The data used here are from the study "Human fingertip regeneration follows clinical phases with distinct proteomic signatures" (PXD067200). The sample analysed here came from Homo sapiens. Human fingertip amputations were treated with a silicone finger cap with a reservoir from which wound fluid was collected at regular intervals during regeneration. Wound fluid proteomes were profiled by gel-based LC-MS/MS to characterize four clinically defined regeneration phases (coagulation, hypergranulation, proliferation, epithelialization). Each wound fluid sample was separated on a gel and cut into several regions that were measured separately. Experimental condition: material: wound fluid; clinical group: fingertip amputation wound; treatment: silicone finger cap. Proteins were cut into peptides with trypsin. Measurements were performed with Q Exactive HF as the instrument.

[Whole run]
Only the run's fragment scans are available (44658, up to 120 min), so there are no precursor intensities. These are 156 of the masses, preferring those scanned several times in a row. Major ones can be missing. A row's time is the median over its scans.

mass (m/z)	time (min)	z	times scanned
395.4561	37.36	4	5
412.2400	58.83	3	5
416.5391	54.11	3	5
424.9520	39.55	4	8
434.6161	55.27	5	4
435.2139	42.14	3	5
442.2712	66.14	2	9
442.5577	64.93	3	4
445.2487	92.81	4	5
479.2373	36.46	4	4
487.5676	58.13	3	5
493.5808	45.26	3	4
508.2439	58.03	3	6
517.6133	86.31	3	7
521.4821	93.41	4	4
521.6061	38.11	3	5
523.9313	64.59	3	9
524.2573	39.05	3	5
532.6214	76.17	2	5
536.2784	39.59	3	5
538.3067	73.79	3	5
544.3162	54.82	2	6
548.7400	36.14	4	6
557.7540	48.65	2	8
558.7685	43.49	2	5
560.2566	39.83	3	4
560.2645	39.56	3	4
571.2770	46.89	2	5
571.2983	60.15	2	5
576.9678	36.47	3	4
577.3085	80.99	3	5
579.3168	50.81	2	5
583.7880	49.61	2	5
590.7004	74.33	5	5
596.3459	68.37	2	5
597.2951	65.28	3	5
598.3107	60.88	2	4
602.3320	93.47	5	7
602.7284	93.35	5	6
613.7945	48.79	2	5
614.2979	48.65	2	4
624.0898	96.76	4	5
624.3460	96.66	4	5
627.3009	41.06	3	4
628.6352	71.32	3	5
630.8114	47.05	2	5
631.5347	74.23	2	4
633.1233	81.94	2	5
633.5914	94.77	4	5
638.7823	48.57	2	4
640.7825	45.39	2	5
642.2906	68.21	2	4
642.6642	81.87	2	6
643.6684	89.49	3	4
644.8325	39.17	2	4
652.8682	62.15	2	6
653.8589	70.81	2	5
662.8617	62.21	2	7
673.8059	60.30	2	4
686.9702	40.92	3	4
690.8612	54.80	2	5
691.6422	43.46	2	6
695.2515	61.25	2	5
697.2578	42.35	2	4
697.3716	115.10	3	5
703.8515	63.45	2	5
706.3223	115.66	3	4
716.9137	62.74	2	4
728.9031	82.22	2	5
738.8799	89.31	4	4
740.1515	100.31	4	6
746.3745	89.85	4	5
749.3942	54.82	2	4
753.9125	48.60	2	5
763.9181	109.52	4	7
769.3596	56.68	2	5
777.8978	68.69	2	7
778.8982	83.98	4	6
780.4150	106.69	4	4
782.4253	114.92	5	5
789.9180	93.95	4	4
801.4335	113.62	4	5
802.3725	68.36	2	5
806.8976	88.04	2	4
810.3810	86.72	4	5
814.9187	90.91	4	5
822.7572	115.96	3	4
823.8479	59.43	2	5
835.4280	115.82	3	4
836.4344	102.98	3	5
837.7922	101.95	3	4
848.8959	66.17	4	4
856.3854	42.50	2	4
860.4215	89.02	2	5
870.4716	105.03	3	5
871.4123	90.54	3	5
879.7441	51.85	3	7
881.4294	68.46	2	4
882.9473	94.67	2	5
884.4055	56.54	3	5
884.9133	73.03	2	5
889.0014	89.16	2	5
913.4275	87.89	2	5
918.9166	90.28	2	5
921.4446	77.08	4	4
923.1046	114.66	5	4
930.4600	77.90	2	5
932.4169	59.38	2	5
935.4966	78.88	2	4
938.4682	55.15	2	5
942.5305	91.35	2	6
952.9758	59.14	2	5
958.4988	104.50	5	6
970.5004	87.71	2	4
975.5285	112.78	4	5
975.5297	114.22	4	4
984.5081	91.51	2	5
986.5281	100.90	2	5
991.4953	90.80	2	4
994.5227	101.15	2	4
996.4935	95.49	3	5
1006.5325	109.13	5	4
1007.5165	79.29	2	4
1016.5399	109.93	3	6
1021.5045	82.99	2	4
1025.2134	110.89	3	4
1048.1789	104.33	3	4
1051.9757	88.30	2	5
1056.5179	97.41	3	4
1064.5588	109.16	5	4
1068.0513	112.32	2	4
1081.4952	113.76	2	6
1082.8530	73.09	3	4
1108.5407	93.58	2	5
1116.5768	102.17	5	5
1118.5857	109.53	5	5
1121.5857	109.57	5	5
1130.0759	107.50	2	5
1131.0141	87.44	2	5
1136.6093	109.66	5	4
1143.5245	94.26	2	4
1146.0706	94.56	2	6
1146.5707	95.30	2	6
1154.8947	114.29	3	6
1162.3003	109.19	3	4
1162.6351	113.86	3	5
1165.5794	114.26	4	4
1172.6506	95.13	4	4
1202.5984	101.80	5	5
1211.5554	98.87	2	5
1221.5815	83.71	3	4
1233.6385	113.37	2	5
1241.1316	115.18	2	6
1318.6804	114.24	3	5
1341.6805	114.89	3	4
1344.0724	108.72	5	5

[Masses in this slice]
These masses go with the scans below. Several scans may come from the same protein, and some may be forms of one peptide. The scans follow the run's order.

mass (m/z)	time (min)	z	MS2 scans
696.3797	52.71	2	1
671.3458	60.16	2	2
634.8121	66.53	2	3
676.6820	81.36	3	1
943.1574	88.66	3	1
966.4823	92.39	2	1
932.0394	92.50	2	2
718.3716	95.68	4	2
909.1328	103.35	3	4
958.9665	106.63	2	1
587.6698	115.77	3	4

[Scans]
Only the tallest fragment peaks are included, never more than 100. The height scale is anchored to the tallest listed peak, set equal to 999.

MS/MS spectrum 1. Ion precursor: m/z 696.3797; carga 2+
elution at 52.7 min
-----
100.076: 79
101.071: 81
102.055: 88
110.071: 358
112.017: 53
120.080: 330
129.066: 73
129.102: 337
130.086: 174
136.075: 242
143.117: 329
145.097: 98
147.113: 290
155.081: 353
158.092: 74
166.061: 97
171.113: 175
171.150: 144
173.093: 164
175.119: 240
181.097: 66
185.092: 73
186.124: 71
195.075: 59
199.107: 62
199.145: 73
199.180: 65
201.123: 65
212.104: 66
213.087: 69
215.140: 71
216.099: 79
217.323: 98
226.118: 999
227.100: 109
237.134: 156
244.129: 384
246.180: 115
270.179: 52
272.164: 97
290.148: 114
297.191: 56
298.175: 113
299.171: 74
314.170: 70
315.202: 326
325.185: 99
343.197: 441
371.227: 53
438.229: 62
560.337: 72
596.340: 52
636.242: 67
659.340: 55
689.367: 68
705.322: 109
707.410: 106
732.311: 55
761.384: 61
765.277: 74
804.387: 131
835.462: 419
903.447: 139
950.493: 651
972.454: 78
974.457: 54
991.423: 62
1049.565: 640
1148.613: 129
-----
Best hit: ATAVVDGAFK(cam)EVK - tentative; alternatively ATAVVDGAFKE(cam)VK - doubtful
Source protein: Peroxiredoxin-2 (PRDX2, P32119), if the peptide is right
Annotation, taking the likeliest candidate: 101.071 (int GA-CO), 102.055 (immonium E), 120.080 (immonium F), 129.066 (int GA), 129.102 (y1-H2O), 130.086 (y1-NH3), 143.117 (int AV-CO), 145.097 (a2), 147.113 (y1), 155.081 (b2-H2O), 171.113 (int AV), 171.150 (int VV-CO), 173.093 (b2), 199.145 (int VV), 226.118 (b3-H2O), 244.129 (b3), 246.180 (y2), 270.179 (int AVV), 314.170 (int VVD), 315.202 (a4), 325.185 (b4-H2O), 343.197 (b4), 371.227 (int TAVV), 560.337 (y4), 707.410 (y5), 835.462 (y7), 950.493 (y8), 1049.565 (y9), 1148.613 (y10)

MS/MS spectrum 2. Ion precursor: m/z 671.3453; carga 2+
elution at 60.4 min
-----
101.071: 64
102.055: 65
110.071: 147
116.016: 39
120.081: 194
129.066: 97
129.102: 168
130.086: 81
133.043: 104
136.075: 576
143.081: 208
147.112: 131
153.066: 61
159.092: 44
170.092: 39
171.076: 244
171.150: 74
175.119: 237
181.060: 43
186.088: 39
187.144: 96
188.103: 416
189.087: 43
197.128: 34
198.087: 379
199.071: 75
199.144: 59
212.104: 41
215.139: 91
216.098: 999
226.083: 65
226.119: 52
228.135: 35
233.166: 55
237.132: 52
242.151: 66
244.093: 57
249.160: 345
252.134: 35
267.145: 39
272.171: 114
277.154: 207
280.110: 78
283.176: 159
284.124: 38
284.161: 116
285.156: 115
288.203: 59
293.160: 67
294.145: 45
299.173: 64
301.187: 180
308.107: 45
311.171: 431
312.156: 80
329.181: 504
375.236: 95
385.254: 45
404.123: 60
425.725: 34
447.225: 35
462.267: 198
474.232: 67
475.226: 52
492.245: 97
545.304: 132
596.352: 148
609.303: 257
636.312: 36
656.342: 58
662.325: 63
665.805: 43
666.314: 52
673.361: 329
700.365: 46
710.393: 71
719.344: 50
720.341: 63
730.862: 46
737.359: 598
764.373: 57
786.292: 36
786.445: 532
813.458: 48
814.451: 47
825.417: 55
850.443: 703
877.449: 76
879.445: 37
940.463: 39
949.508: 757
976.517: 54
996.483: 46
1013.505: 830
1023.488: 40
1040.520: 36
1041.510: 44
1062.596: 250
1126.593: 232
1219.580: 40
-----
Best hit: NTLYLQM(ox)SSLR - confident
Source protein: Immunoglobulin heavy variable 3-64D (IGHV3-64D, A0A0J9YX35)
Annotation: 101.071 (immonium Q), 136.075 (immonium Y), 175.119 (y1), 187.144 (int TL-CO), 188.103 (a2), 197.128 (int TL-H2O), 198.087 (b2-H2O), 199.071 (b2-NH3), 215.139 (int TL), 216.098 (b2), 242.151 (int LQ), 249.160 (int LY-CO), 277.154 (int LY), 288.203 (y2), 301.187 (a3), 311.171 (b3-H2O), 312.156 (b3-NH3), 329.181 (b3), 375.236 (y3), 425.725 (y7²⁺), 462.267 (y4), 474.232 (b4-H2O), 492.245 (b4), 545.304 (y5-CH4SO), 609.303 (y5), 673.361 (y6-CH4SO), 719.344 (y6-H2O), 720.341 (y6-NH3), 737.359 (y6), 786.445 (y7-CH4SO), 850.443 (y7), 949.508 (y8-CH4SO), 996.483 (y8-NH3), 1013.505 (y8), 1062.596 (y9-CH4SO), 1126.593 (y9)

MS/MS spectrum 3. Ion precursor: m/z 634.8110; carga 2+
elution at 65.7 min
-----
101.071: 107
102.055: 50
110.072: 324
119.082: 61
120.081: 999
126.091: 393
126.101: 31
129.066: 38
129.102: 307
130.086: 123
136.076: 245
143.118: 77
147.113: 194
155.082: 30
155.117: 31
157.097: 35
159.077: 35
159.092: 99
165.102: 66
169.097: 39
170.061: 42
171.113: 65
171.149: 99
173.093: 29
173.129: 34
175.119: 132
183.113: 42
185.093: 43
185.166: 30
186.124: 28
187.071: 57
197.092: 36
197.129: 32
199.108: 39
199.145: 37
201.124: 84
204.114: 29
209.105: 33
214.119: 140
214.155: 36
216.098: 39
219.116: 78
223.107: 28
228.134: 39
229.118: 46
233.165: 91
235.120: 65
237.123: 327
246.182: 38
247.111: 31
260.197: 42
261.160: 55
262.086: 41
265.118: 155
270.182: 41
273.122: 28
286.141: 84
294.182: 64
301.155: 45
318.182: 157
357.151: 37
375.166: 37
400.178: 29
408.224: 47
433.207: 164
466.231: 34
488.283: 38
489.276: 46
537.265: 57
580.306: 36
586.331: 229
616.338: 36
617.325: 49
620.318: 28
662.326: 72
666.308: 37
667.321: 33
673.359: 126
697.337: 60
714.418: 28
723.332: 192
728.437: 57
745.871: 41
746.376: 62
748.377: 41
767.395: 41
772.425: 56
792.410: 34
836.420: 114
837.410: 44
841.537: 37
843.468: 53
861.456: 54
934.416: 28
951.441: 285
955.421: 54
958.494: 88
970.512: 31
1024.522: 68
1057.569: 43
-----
Best hit: AFVDFNEGEIK - tentative
Source protein: Inositol polyphosphate 5-phosphatase OCRL (OCRL, Q01968), if the peptide is right
Annotation: 102.055 (immonium E), 120.081 (immonium F), 129.102 (y1-H2O), 130.086 (y1-NH3), 147.113 (y1), 219.116 (b2), 260.197 (y2), 318.182 (b3), 433.207 (b4), 836.420 (y7), 934.416 (y8-NH3), 951.441 (y8)

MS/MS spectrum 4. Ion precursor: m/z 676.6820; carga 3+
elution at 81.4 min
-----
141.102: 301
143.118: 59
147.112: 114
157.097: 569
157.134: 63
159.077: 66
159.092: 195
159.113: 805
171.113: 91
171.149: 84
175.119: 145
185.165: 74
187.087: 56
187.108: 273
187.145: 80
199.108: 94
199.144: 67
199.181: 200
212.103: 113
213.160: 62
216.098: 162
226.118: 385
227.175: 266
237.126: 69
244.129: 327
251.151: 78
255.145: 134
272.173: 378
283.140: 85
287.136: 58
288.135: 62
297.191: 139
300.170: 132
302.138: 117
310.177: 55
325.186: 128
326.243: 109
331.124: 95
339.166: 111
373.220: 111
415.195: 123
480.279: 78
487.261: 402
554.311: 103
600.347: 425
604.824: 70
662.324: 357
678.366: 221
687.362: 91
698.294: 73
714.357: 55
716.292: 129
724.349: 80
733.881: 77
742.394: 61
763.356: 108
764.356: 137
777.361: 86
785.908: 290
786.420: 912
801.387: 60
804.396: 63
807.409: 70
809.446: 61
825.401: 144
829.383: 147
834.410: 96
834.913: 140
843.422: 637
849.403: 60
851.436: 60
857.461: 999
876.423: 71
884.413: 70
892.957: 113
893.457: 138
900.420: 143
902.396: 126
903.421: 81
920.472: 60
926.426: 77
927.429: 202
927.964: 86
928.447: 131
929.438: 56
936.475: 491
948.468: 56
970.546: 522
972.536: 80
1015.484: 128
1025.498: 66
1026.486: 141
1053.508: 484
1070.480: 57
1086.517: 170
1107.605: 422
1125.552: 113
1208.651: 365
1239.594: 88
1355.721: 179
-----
Best hit: GVSVDSQFTHLAWINTPR - confident
Source protein: Peroxiredoxin-2 (PRDX2, P32119)
Annotation: 157.097 (b2), 159.092 (immonium W), 159.113 (int VS-CO), 171.113 (int TP-CO), 175.119 (y1), 187.108 (int VS), 199.108 (int TP), 216.098 (int SQ), 226.118 (b3-H2O), 244.129 (b3), 251.151 (int HL), 255.145 (y2-NH3), 272.173 (y2), 300.170 (int WI), 325.186 (b4-H2O), 331.124 (int DSQ), 373.220 (y3), 487.261 (y4), 554.311 (y9²⁺), 600.347 (y5), 604.824 (y10²⁺), 678.366 (y11²⁺), 733.881 (y12-NH3²⁺), 742.394 (y12²⁺), 785.908 (y13²⁺), 786.420 (y6), 834.410 (y14-H2O²⁺), 834.913 (y14-NH3²⁺), 843.422 (y14²⁺), 857.461 (y7), 892.957 (y15²⁺), 893.457 (y15²⁺ M+1), 903.421 (b9-H2O), 927.964 (y16-NH3²⁺), 936.475 (y16²⁺), 970.546 (y8), 1107.605 (y9), 1208.651 (y10), 1355.721 (y11)

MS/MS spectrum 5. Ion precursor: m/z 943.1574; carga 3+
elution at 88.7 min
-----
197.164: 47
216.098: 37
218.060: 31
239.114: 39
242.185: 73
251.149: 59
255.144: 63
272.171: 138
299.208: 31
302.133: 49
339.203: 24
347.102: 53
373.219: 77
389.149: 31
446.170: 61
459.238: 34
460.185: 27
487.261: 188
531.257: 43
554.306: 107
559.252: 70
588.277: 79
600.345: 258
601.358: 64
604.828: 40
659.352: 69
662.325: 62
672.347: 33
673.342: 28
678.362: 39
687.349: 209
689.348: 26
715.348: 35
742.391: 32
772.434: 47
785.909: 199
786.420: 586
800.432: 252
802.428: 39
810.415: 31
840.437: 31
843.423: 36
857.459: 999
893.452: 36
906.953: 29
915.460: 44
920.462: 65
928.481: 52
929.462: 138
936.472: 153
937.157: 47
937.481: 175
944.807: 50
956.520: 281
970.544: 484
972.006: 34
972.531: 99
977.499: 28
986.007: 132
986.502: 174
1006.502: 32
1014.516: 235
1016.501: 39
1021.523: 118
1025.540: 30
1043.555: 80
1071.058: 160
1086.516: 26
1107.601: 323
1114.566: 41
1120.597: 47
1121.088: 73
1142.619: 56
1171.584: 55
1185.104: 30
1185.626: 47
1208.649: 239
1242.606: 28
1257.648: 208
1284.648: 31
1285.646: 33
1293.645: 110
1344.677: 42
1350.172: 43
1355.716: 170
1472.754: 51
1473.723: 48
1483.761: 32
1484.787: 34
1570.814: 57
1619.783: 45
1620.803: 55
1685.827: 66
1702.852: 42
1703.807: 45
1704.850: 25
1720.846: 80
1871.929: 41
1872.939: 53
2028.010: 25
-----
Against scan 4, the neutral mass is about 799.43 Da heavier. Recurring here: scan 4's y10, y10²⁺, y11, y11²⁺, y12²⁺, y13²⁺, y14²⁺ and y16²⁺. Shifted by that mass: scan 4's b2 to 956.520 (b9 here), b3 to 1043.555 (b10 here).
Best hit: KLGC(cam)EVLGVSVDSQFTHLAWINTPR - confident
Source protein: Peroxiredoxin-2 (PRDX2, P32119)
Annotation: 216.098 (int SQ), 218.060 (int GC(cam)), 239.114 (int TH), 242.185 (b2), 251.149 (int HL), 255.144 (y2-NH3), 272.171 (y2), 299.208 (b3), 302.133 (int SVD), 347.102 (int GC(cam)E), 373.219 (y3), 389.149 (int C(cam)EV), 446.170 (int GC(cam)EV), 459.238 (b4), 460.185 (int LGC(cam)E), 487.261 (y4), 554.306 (y9²⁺), 588.277 (b5), 600.345 (y5), 604.828 (y10²⁺), 659.352 (a6), 678.362 (y11²⁺), 687.349 (b6), 742.391 (y12²⁺), 772.434 (a7), 785.909 (y13²⁺), 786.420 (y6), 800.432 (b7), 810.415 (b15²⁺), 840.437 (b8-NH3), 843.423 (y14²⁺), 857.459 (b8), 920.462 (b17-H2O²⁺), 929.462 (b17²⁺), 936.472 (y16²⁺), 937.157 (parent-H2O³⁺), 937.481 (parent-NH3³⁺), 956.520 (b9), 970.544 (y8), 977.499 (b18-NH3²⁺), 986.007 (b18²⁺), 986.502 (b18²⁺ M+1), 1014.516 (y18²⁺), 1021.523 (b19²⁺), 1025.540 (b10-H2O), 1043.555 (b10), 1071.058 (y19²⁺), 1107.601 (y9), 1114.566 (b20²⁺), 1120.597 (y20²⁺), 1142.619 (b11), 1185.104 (y21²⁺), 1208.649 (y10), 1257.648 (b12), 1284.648 (y23-H2O²⁺), 1293.645 (y23²⁺), 1344.677 (b13), 1350.172 (y24²⁺), 1355.716 (y11), 1472.754 (b14), 1483.761 (y12), 1570.814 (y13), 1685.827 (y14), 1702.852 (b16-H2O), 1703.807 (b16-NH3), 1720.846 (b16), 1871.929 (y16), 1872.939 (y16 M+1), 2028.010 (y18)

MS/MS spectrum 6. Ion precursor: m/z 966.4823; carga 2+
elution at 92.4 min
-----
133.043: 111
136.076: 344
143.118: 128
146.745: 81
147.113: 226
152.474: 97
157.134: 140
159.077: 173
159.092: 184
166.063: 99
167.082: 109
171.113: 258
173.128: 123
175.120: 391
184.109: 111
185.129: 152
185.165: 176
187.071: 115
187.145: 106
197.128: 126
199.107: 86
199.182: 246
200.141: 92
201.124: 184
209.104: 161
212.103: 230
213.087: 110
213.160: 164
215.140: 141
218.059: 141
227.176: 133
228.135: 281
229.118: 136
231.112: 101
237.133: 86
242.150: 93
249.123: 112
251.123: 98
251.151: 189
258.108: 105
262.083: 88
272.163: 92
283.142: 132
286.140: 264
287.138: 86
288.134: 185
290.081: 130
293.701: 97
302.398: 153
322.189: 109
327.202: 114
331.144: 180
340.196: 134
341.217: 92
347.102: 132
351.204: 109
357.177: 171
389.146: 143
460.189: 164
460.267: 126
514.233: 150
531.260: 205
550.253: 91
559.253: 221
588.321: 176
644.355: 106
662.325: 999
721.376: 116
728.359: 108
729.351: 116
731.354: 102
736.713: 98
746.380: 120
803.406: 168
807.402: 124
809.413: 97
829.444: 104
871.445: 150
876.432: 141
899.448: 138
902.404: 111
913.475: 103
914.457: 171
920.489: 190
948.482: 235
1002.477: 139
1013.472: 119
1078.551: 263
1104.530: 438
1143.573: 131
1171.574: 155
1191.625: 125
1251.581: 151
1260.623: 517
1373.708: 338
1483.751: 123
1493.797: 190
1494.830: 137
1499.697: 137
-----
Best hit: LGC(cam)EVLGVSVDSQFTHLA - confident
Source protein: Peroxiredoxin-2 (PRDX2, P32119)
Annotation: 133.043 (immonium C(cam)), 143.118 (a2), 171.113 (b2), 185.129 (y2-H2O), 322.189 (y3-H2O), 331.144 (b3), 340.196 (y3), 460.189 (b4), 531.260 (a5), 559.253 (b5), 588.321 (y5), 729.351 (b7), 803.406 (y7), 1104.530 (y10), 1260.623 (y12), 1373.708 (y13)

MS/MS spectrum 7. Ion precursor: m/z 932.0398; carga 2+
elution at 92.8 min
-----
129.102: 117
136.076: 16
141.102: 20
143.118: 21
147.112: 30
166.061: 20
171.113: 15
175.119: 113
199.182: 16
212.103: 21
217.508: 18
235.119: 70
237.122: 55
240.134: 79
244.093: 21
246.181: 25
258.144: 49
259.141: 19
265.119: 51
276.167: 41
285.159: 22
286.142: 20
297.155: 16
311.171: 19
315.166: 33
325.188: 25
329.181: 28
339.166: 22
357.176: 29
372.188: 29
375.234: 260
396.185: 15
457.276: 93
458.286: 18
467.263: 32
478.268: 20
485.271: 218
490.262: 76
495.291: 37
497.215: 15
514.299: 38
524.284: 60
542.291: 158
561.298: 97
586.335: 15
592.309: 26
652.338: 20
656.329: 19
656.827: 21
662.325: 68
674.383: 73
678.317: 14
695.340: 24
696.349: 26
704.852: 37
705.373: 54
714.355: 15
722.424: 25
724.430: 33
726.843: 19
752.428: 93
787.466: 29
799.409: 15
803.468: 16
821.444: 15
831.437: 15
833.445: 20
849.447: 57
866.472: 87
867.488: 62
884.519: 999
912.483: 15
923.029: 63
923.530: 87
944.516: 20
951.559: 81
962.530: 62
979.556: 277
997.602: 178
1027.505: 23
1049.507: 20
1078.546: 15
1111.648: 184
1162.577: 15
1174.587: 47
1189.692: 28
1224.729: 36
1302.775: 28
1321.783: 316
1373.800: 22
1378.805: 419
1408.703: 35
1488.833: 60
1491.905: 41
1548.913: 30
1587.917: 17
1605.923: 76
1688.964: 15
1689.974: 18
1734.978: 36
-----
Best hit: KEGGLGPLNIPLLADVTR - confident
Source protein: Peroxiredoxin-2 (PRDX2, P32119)
Annotation: 143.118 (int GL-CO), 171.113 (int GL), 175.119 (y1), 240.134 (b2-H2O), 244.093 (int EGG), 258.144 (b2), 259.141 (y2-NH3), 276.167 (y2), 297.155 (b3-H2O), 315.166 (b3), 325.188 (int PLN), 357.176 (int EGGL), 372.188 (b4), 375.234 (y3), 457.276 (a5), 467.263 (b5-H2O), 485.271 (b5), 490.262 (y4), 514.299 (a6), 524.284 (b6-H2O), 542.291 (b6), 561.298 (y5), 674.383 (y6), 724.430 (a8), 752.428 (b8), 787.466 (y7), 803.468 (y16²⁺), 849.447 (b9-NH3), 866.472 (b9), 867.488 (y8-NH3), 884.519 (y8), 923.029 (parent-H2O²⁺), 923.530 (parent-NH3²⁺), 951.559 (a10), 962.530 (b10-NH3), 979.556 (b10), 997.602 (y9), 1111.648 (y10), 1189.692 (b12), 1224.729 (y11), 1302.775 (b13), 1321.783 (y12), 1378.805 (y13), 1488.833 (b15), 1548.913 (y15), 1587.917 (b16), 1605.923 (y16), 1688.964 (b17), 1689.974 (b17 M+1), 1734.978 (y17)

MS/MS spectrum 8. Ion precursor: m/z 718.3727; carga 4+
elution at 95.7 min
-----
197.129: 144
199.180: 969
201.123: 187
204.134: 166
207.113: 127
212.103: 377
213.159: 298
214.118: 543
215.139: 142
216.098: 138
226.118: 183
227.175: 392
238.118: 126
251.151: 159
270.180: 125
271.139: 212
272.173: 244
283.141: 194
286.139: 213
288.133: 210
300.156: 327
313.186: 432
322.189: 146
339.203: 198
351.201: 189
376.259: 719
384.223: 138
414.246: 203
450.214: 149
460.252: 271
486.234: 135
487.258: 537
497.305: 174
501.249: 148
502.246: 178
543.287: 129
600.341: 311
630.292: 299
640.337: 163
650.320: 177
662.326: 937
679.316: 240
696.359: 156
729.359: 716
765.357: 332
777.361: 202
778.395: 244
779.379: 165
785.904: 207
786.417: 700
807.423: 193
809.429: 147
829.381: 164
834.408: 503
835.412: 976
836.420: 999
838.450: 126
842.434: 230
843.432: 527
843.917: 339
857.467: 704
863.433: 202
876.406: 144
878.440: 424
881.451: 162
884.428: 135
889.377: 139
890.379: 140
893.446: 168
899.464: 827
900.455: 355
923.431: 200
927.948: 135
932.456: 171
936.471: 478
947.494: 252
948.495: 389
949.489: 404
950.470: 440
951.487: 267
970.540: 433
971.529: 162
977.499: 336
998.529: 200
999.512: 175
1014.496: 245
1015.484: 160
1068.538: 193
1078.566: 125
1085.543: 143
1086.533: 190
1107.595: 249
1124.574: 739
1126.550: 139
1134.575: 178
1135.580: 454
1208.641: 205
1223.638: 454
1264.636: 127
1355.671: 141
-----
Best hit: K(carb)LGC(cam)EVLGVSVDSQFTHLAWINTPR - tentative; alternatively (carb)-KLGC(cam)EVLGVSVDSQFTHLAWINTPR - doubtful
Source protein: Peroxiredoxin-2 (PRDX2, P32119), if the peptide is right
Annotation, taking the likeliest candidate: 270.180 (int VLG), 272.173 (y2), 487.258 (y4), 502.246 (b4), 600.341 (y5), 785.904 (y13²⁺), 786.417 (y6), 834.408 (y14-H2O²⁺), 843.432 (b7), 857.467 (y7), 884.428 (y15-NH3²⁺), 900.455 (b8), 927.948 (y16-NH3²⁺), 936.471 (y16²⁺), 970.540 (y8), 971.529 (a9), 977.499 (y17-NH3²⁺), 999.512 (b9), 1014.496 (y18²⁺), 1068.538 (b10-H2O), 1107.595 (y9), 1208.641 (y10)

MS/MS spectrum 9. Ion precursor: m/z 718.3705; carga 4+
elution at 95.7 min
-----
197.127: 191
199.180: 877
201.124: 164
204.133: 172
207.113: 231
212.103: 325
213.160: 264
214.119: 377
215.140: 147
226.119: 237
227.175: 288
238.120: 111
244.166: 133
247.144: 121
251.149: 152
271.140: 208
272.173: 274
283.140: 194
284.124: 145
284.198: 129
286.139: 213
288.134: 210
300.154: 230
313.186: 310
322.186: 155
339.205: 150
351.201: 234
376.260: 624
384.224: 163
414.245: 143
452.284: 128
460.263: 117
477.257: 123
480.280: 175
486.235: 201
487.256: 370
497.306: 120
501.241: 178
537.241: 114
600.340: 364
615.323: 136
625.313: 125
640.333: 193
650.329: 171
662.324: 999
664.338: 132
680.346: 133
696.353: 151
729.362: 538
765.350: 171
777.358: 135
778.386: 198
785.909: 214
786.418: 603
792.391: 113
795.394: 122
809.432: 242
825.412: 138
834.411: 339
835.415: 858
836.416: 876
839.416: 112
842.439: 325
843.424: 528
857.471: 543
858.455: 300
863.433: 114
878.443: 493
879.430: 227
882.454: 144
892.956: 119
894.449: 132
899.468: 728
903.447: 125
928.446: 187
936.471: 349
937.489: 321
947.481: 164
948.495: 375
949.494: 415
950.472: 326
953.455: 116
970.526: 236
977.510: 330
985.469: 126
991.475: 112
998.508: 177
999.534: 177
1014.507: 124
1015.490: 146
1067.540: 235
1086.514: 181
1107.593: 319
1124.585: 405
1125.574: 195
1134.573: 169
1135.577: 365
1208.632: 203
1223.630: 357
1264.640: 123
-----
Against scan 5, this peptide measures about 43.00 Da heavier. The peaks in common include that scan's y5, y6, y8, y9, y10, y13²⁺, y16²⁺ and y18²⁺. Moved by the same mass: scan 5's b7 to 843.424, b9 to 999.534.
Best hit: K(carb)LGC(cam)EVLGVSVDSQFTHLAWINTPR - leaning; alternatively (carb)-KLGC(cam)EVLGVSVDSQFTHLAWINTPR - doubtful
Source protein: Peroxiredoxin-2 (PRDX2, P32119)
Annotation, taking the likeliest candidate: 272.173 (y2), 322.186 (int HLA), 477.257 (y8-NH3²⁺), 487.256 (y4), 600.340 (y5), 785.909 (y13²⁺), 786.418 (y6), 795.394 (b21³⁺), 825.412 (b7-H2O), 834.411 (y14-H2O²⁺), 843.424 (b7), 857.471 (y7), 882.454 (b8-H2O), 892.956 (y15²⁺), 899.468 (b24³⁺), 936.471 (y16²⁺), 970.526 (y8), 977.510 (y17-NH3²⁺), 998.508 (b18-H2O²⁺), 999.534 (b9), 1014.507 (y18²⁺), 1107.593 (y9), 1208.632 (y10)

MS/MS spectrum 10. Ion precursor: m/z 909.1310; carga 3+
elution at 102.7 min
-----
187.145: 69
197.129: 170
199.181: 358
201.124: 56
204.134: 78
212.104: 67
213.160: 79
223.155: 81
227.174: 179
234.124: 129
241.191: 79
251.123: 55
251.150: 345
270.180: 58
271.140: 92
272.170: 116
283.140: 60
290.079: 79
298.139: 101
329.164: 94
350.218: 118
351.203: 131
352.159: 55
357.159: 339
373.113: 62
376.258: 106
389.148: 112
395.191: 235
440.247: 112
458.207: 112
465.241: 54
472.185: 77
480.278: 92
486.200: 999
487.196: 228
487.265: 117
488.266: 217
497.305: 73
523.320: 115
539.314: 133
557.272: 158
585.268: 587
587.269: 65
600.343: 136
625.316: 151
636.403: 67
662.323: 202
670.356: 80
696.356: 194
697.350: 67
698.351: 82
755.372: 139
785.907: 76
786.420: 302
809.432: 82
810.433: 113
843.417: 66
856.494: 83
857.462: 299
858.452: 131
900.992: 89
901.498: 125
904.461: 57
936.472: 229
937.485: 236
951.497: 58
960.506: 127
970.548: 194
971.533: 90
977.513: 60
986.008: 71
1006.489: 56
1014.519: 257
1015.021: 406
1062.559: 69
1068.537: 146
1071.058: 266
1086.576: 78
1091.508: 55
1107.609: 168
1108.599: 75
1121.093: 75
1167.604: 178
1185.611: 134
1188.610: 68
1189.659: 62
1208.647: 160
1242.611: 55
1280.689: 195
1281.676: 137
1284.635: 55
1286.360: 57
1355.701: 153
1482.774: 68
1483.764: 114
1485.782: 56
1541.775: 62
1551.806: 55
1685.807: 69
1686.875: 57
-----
Against scan 5, the neutral mass is about 102.08 Da lighter. Recurring here: scan 5's y11, y12, y13²⁺, y14, y14²⁺, y16²⁺, y18²⁺ and y19²⁺. Shifted by that mass: scan 5's b3 to 197.129 (b2 here), b4 to 357.159 (b3 here), b5 to 486.200 (b4 here), b6 to 585.268 (b5 here), b7 to 698.351 (b6 here).
Best hit: (+26)-LGC(cam)EVLGVSVDSQFTHLAWINTPR - fairly confident
Source protein: Peroxiredoxin-2 (PRDX2, P32119)
Annotation: 197.129 (b2), 270.180 (int VLG), 272.170 (y2), 329.164 (a3), 357.159 (b3), 389.148 (int C(cam)EV), 458.207 (a4), 486.200 (b4), 487.265 (y4), 557.272 (a5), 585.268 (b5), 600.343 (y5), 670.356 (a6), 698.351 (b6), 755.372 (b7), 785.907 (y13²⁺), 786.420 (y6), 843.417 (y14²⁺), 857.462 (y7), 936.472 (y16²⁺), 970.548 (y8), 986.008 (y17²⁺), 1014.519 (y18²⁺), 1015.021 (y18²⁺ M+1), 1062.559 (y19-NH3²⁺), 1071.058 (y19²⁺), 1107.609 (y9), 1208.647 (y10), 1242.611 (b12), 1284.635 (y23-H2O²⁺), 1355.701 (y11), 1483.764 (y12), 1685.807 (y14)

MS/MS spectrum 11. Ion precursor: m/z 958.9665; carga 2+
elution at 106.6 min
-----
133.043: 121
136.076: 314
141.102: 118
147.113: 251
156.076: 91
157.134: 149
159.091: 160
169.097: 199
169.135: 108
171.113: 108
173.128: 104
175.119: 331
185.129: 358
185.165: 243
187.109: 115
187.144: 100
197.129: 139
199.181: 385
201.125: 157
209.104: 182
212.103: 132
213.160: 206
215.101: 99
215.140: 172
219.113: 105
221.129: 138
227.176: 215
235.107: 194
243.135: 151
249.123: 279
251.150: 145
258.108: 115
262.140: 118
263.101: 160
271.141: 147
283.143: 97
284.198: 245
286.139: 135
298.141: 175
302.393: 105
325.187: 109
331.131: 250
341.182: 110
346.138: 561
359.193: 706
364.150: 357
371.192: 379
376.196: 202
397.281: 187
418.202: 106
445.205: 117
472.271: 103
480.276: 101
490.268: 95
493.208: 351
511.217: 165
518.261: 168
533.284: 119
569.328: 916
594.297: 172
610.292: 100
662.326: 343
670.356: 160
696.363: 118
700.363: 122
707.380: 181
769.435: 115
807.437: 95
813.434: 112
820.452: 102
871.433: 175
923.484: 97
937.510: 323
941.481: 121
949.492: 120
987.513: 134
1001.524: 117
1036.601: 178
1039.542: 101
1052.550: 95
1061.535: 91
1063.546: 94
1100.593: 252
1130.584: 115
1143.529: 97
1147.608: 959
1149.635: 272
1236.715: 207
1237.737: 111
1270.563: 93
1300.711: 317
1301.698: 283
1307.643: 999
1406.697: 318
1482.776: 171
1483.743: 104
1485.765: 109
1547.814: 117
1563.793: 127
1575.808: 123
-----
Best hit: DFTFVC(cam)PTEIIAFSNR - confident
Source protein: Peroxiredoxin-2 (PRDX2, P32119)
Annotation: 133.043 (immonium C(cam)), 175.119 (y1), 235.107 (a2), 263.101 (b2), 346.138 (b3-H2O), 364.150 (b3), 376.196 (y3), 493.208 (b4-H2O), 511.217 (b4), 594.297 (y5), 610.292 (b5), 707.380 (y6), 820.452 (y7), 949.492 (y8), 1130.584 (y10-NH3), 1147.608 (y10), 1307.643 (y11), 1406.697 (y12)

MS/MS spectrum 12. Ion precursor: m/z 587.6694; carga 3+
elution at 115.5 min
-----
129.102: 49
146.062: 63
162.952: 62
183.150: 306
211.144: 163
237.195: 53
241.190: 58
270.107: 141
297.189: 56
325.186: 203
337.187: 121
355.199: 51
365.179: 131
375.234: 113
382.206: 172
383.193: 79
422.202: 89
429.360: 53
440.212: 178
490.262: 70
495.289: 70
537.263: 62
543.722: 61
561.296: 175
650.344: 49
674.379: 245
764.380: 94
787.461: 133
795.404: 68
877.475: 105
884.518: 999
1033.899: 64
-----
Compared with scan 7, this peptide measures about 102.08 Da lighter. Recurring here: scan 7's y3, y4, y5, y6, y7 and y8. Shifted by that mass: scan 7's b4 to 270.107 (b3 here), b5 to 383.193 (b4 here), b6 to 440.212 (b5 here), b8 to 650.344 (b7 here), b9 to 764.380 (b8 here).
Best hit: (+26)-EGGLGPLNIPLLADVTR - fairly confident
Source protein: Peroxiredoxin-2 (PRDX2, P32119)
Annotation: 183.150 (int PL-CO), 211.144 (int PL), 270.107 (b3), 325.186 (int PLN), 355.199 (a4), 365.179 (b4-H2O), 375.234 (y3), 382.206 (int GPLN), 383.193 (b4), 422.202 (b5-H2O), 440.212 (b5), 490.262 (y4), 537.263 (b6), 561.296 (y5), 650.344 (b7), 674.379 (y6), 764.380 (b8), 787.461 (y7), 877.475 (b9), 884.518 (y8)

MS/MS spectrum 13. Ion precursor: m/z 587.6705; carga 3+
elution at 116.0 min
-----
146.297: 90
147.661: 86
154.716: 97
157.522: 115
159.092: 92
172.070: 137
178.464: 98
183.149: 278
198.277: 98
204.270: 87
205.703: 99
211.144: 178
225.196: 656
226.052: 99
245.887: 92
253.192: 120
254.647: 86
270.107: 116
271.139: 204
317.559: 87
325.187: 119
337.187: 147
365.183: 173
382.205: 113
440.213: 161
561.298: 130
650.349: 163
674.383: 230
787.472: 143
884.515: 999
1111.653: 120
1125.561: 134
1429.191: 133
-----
Best hit: (+26)-EGGLGPLNIPLLADVTR - doubtful
Source protein: Peroxiredoxin-2 (PRDX2, P32119), if the peptide is right
Annotation: 270.107 (b3), 325.187 (int PLN), 365.183 (b4-H2O), 382.205 (int GPLN), 440.213 (b5), 561.298 (y5), 650.349 (b7), 674.383 (y6), 787.472 (y7), 884.515 (y8), 1111.653 (y10)

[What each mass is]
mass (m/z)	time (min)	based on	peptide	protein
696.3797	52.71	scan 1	ATAVVDGAFK(cam)EVK (uncertain)	PRDX2, if the peptide is right
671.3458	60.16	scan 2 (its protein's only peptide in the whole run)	NTLYLQM(ox)SSLR	IGHV3-64D (rests on one peptide)
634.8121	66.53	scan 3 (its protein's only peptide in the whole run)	AFVDFNEGEIK (uncertain)	OCRL, if the peptide is right (rests on one peptide)
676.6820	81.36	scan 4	GVSVDSQFTHLAWINTPR	PRDX2
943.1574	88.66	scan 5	KLGC(cam)EVLGVSVDSQFTHLAWINTPR	PRDX2
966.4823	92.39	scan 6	LGC(cam)EVLGVSVDSQFTHLA	PRDX2
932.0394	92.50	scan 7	KEGGLGPLNIPLLADVTR	PRDX2
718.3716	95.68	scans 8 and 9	K(carb)LGC(cam)EVLGVSVDSQFTHLAWINTPR (site uncertain)	PRDX2
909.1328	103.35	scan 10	(+26)-LGC(cam)EVLGVSVDSQFTHLAWINTPR	PRDX2
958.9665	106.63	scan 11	DFTFVC(cam)PTEIIAFSNR	PRDX2
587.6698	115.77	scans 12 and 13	(+26)-EGGLGPLNIPLLADVTR	PRDX2

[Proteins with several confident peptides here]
- Scans 4, 5, 6, 7, 9, 10, 11 and 12: 7 peptides of Peroxiredoxin-2 (PRDX2, P32119). These scans cover residues 46-61 and 67-109 of its 198 residues. Scans 1, 8 and 13 may belong here too.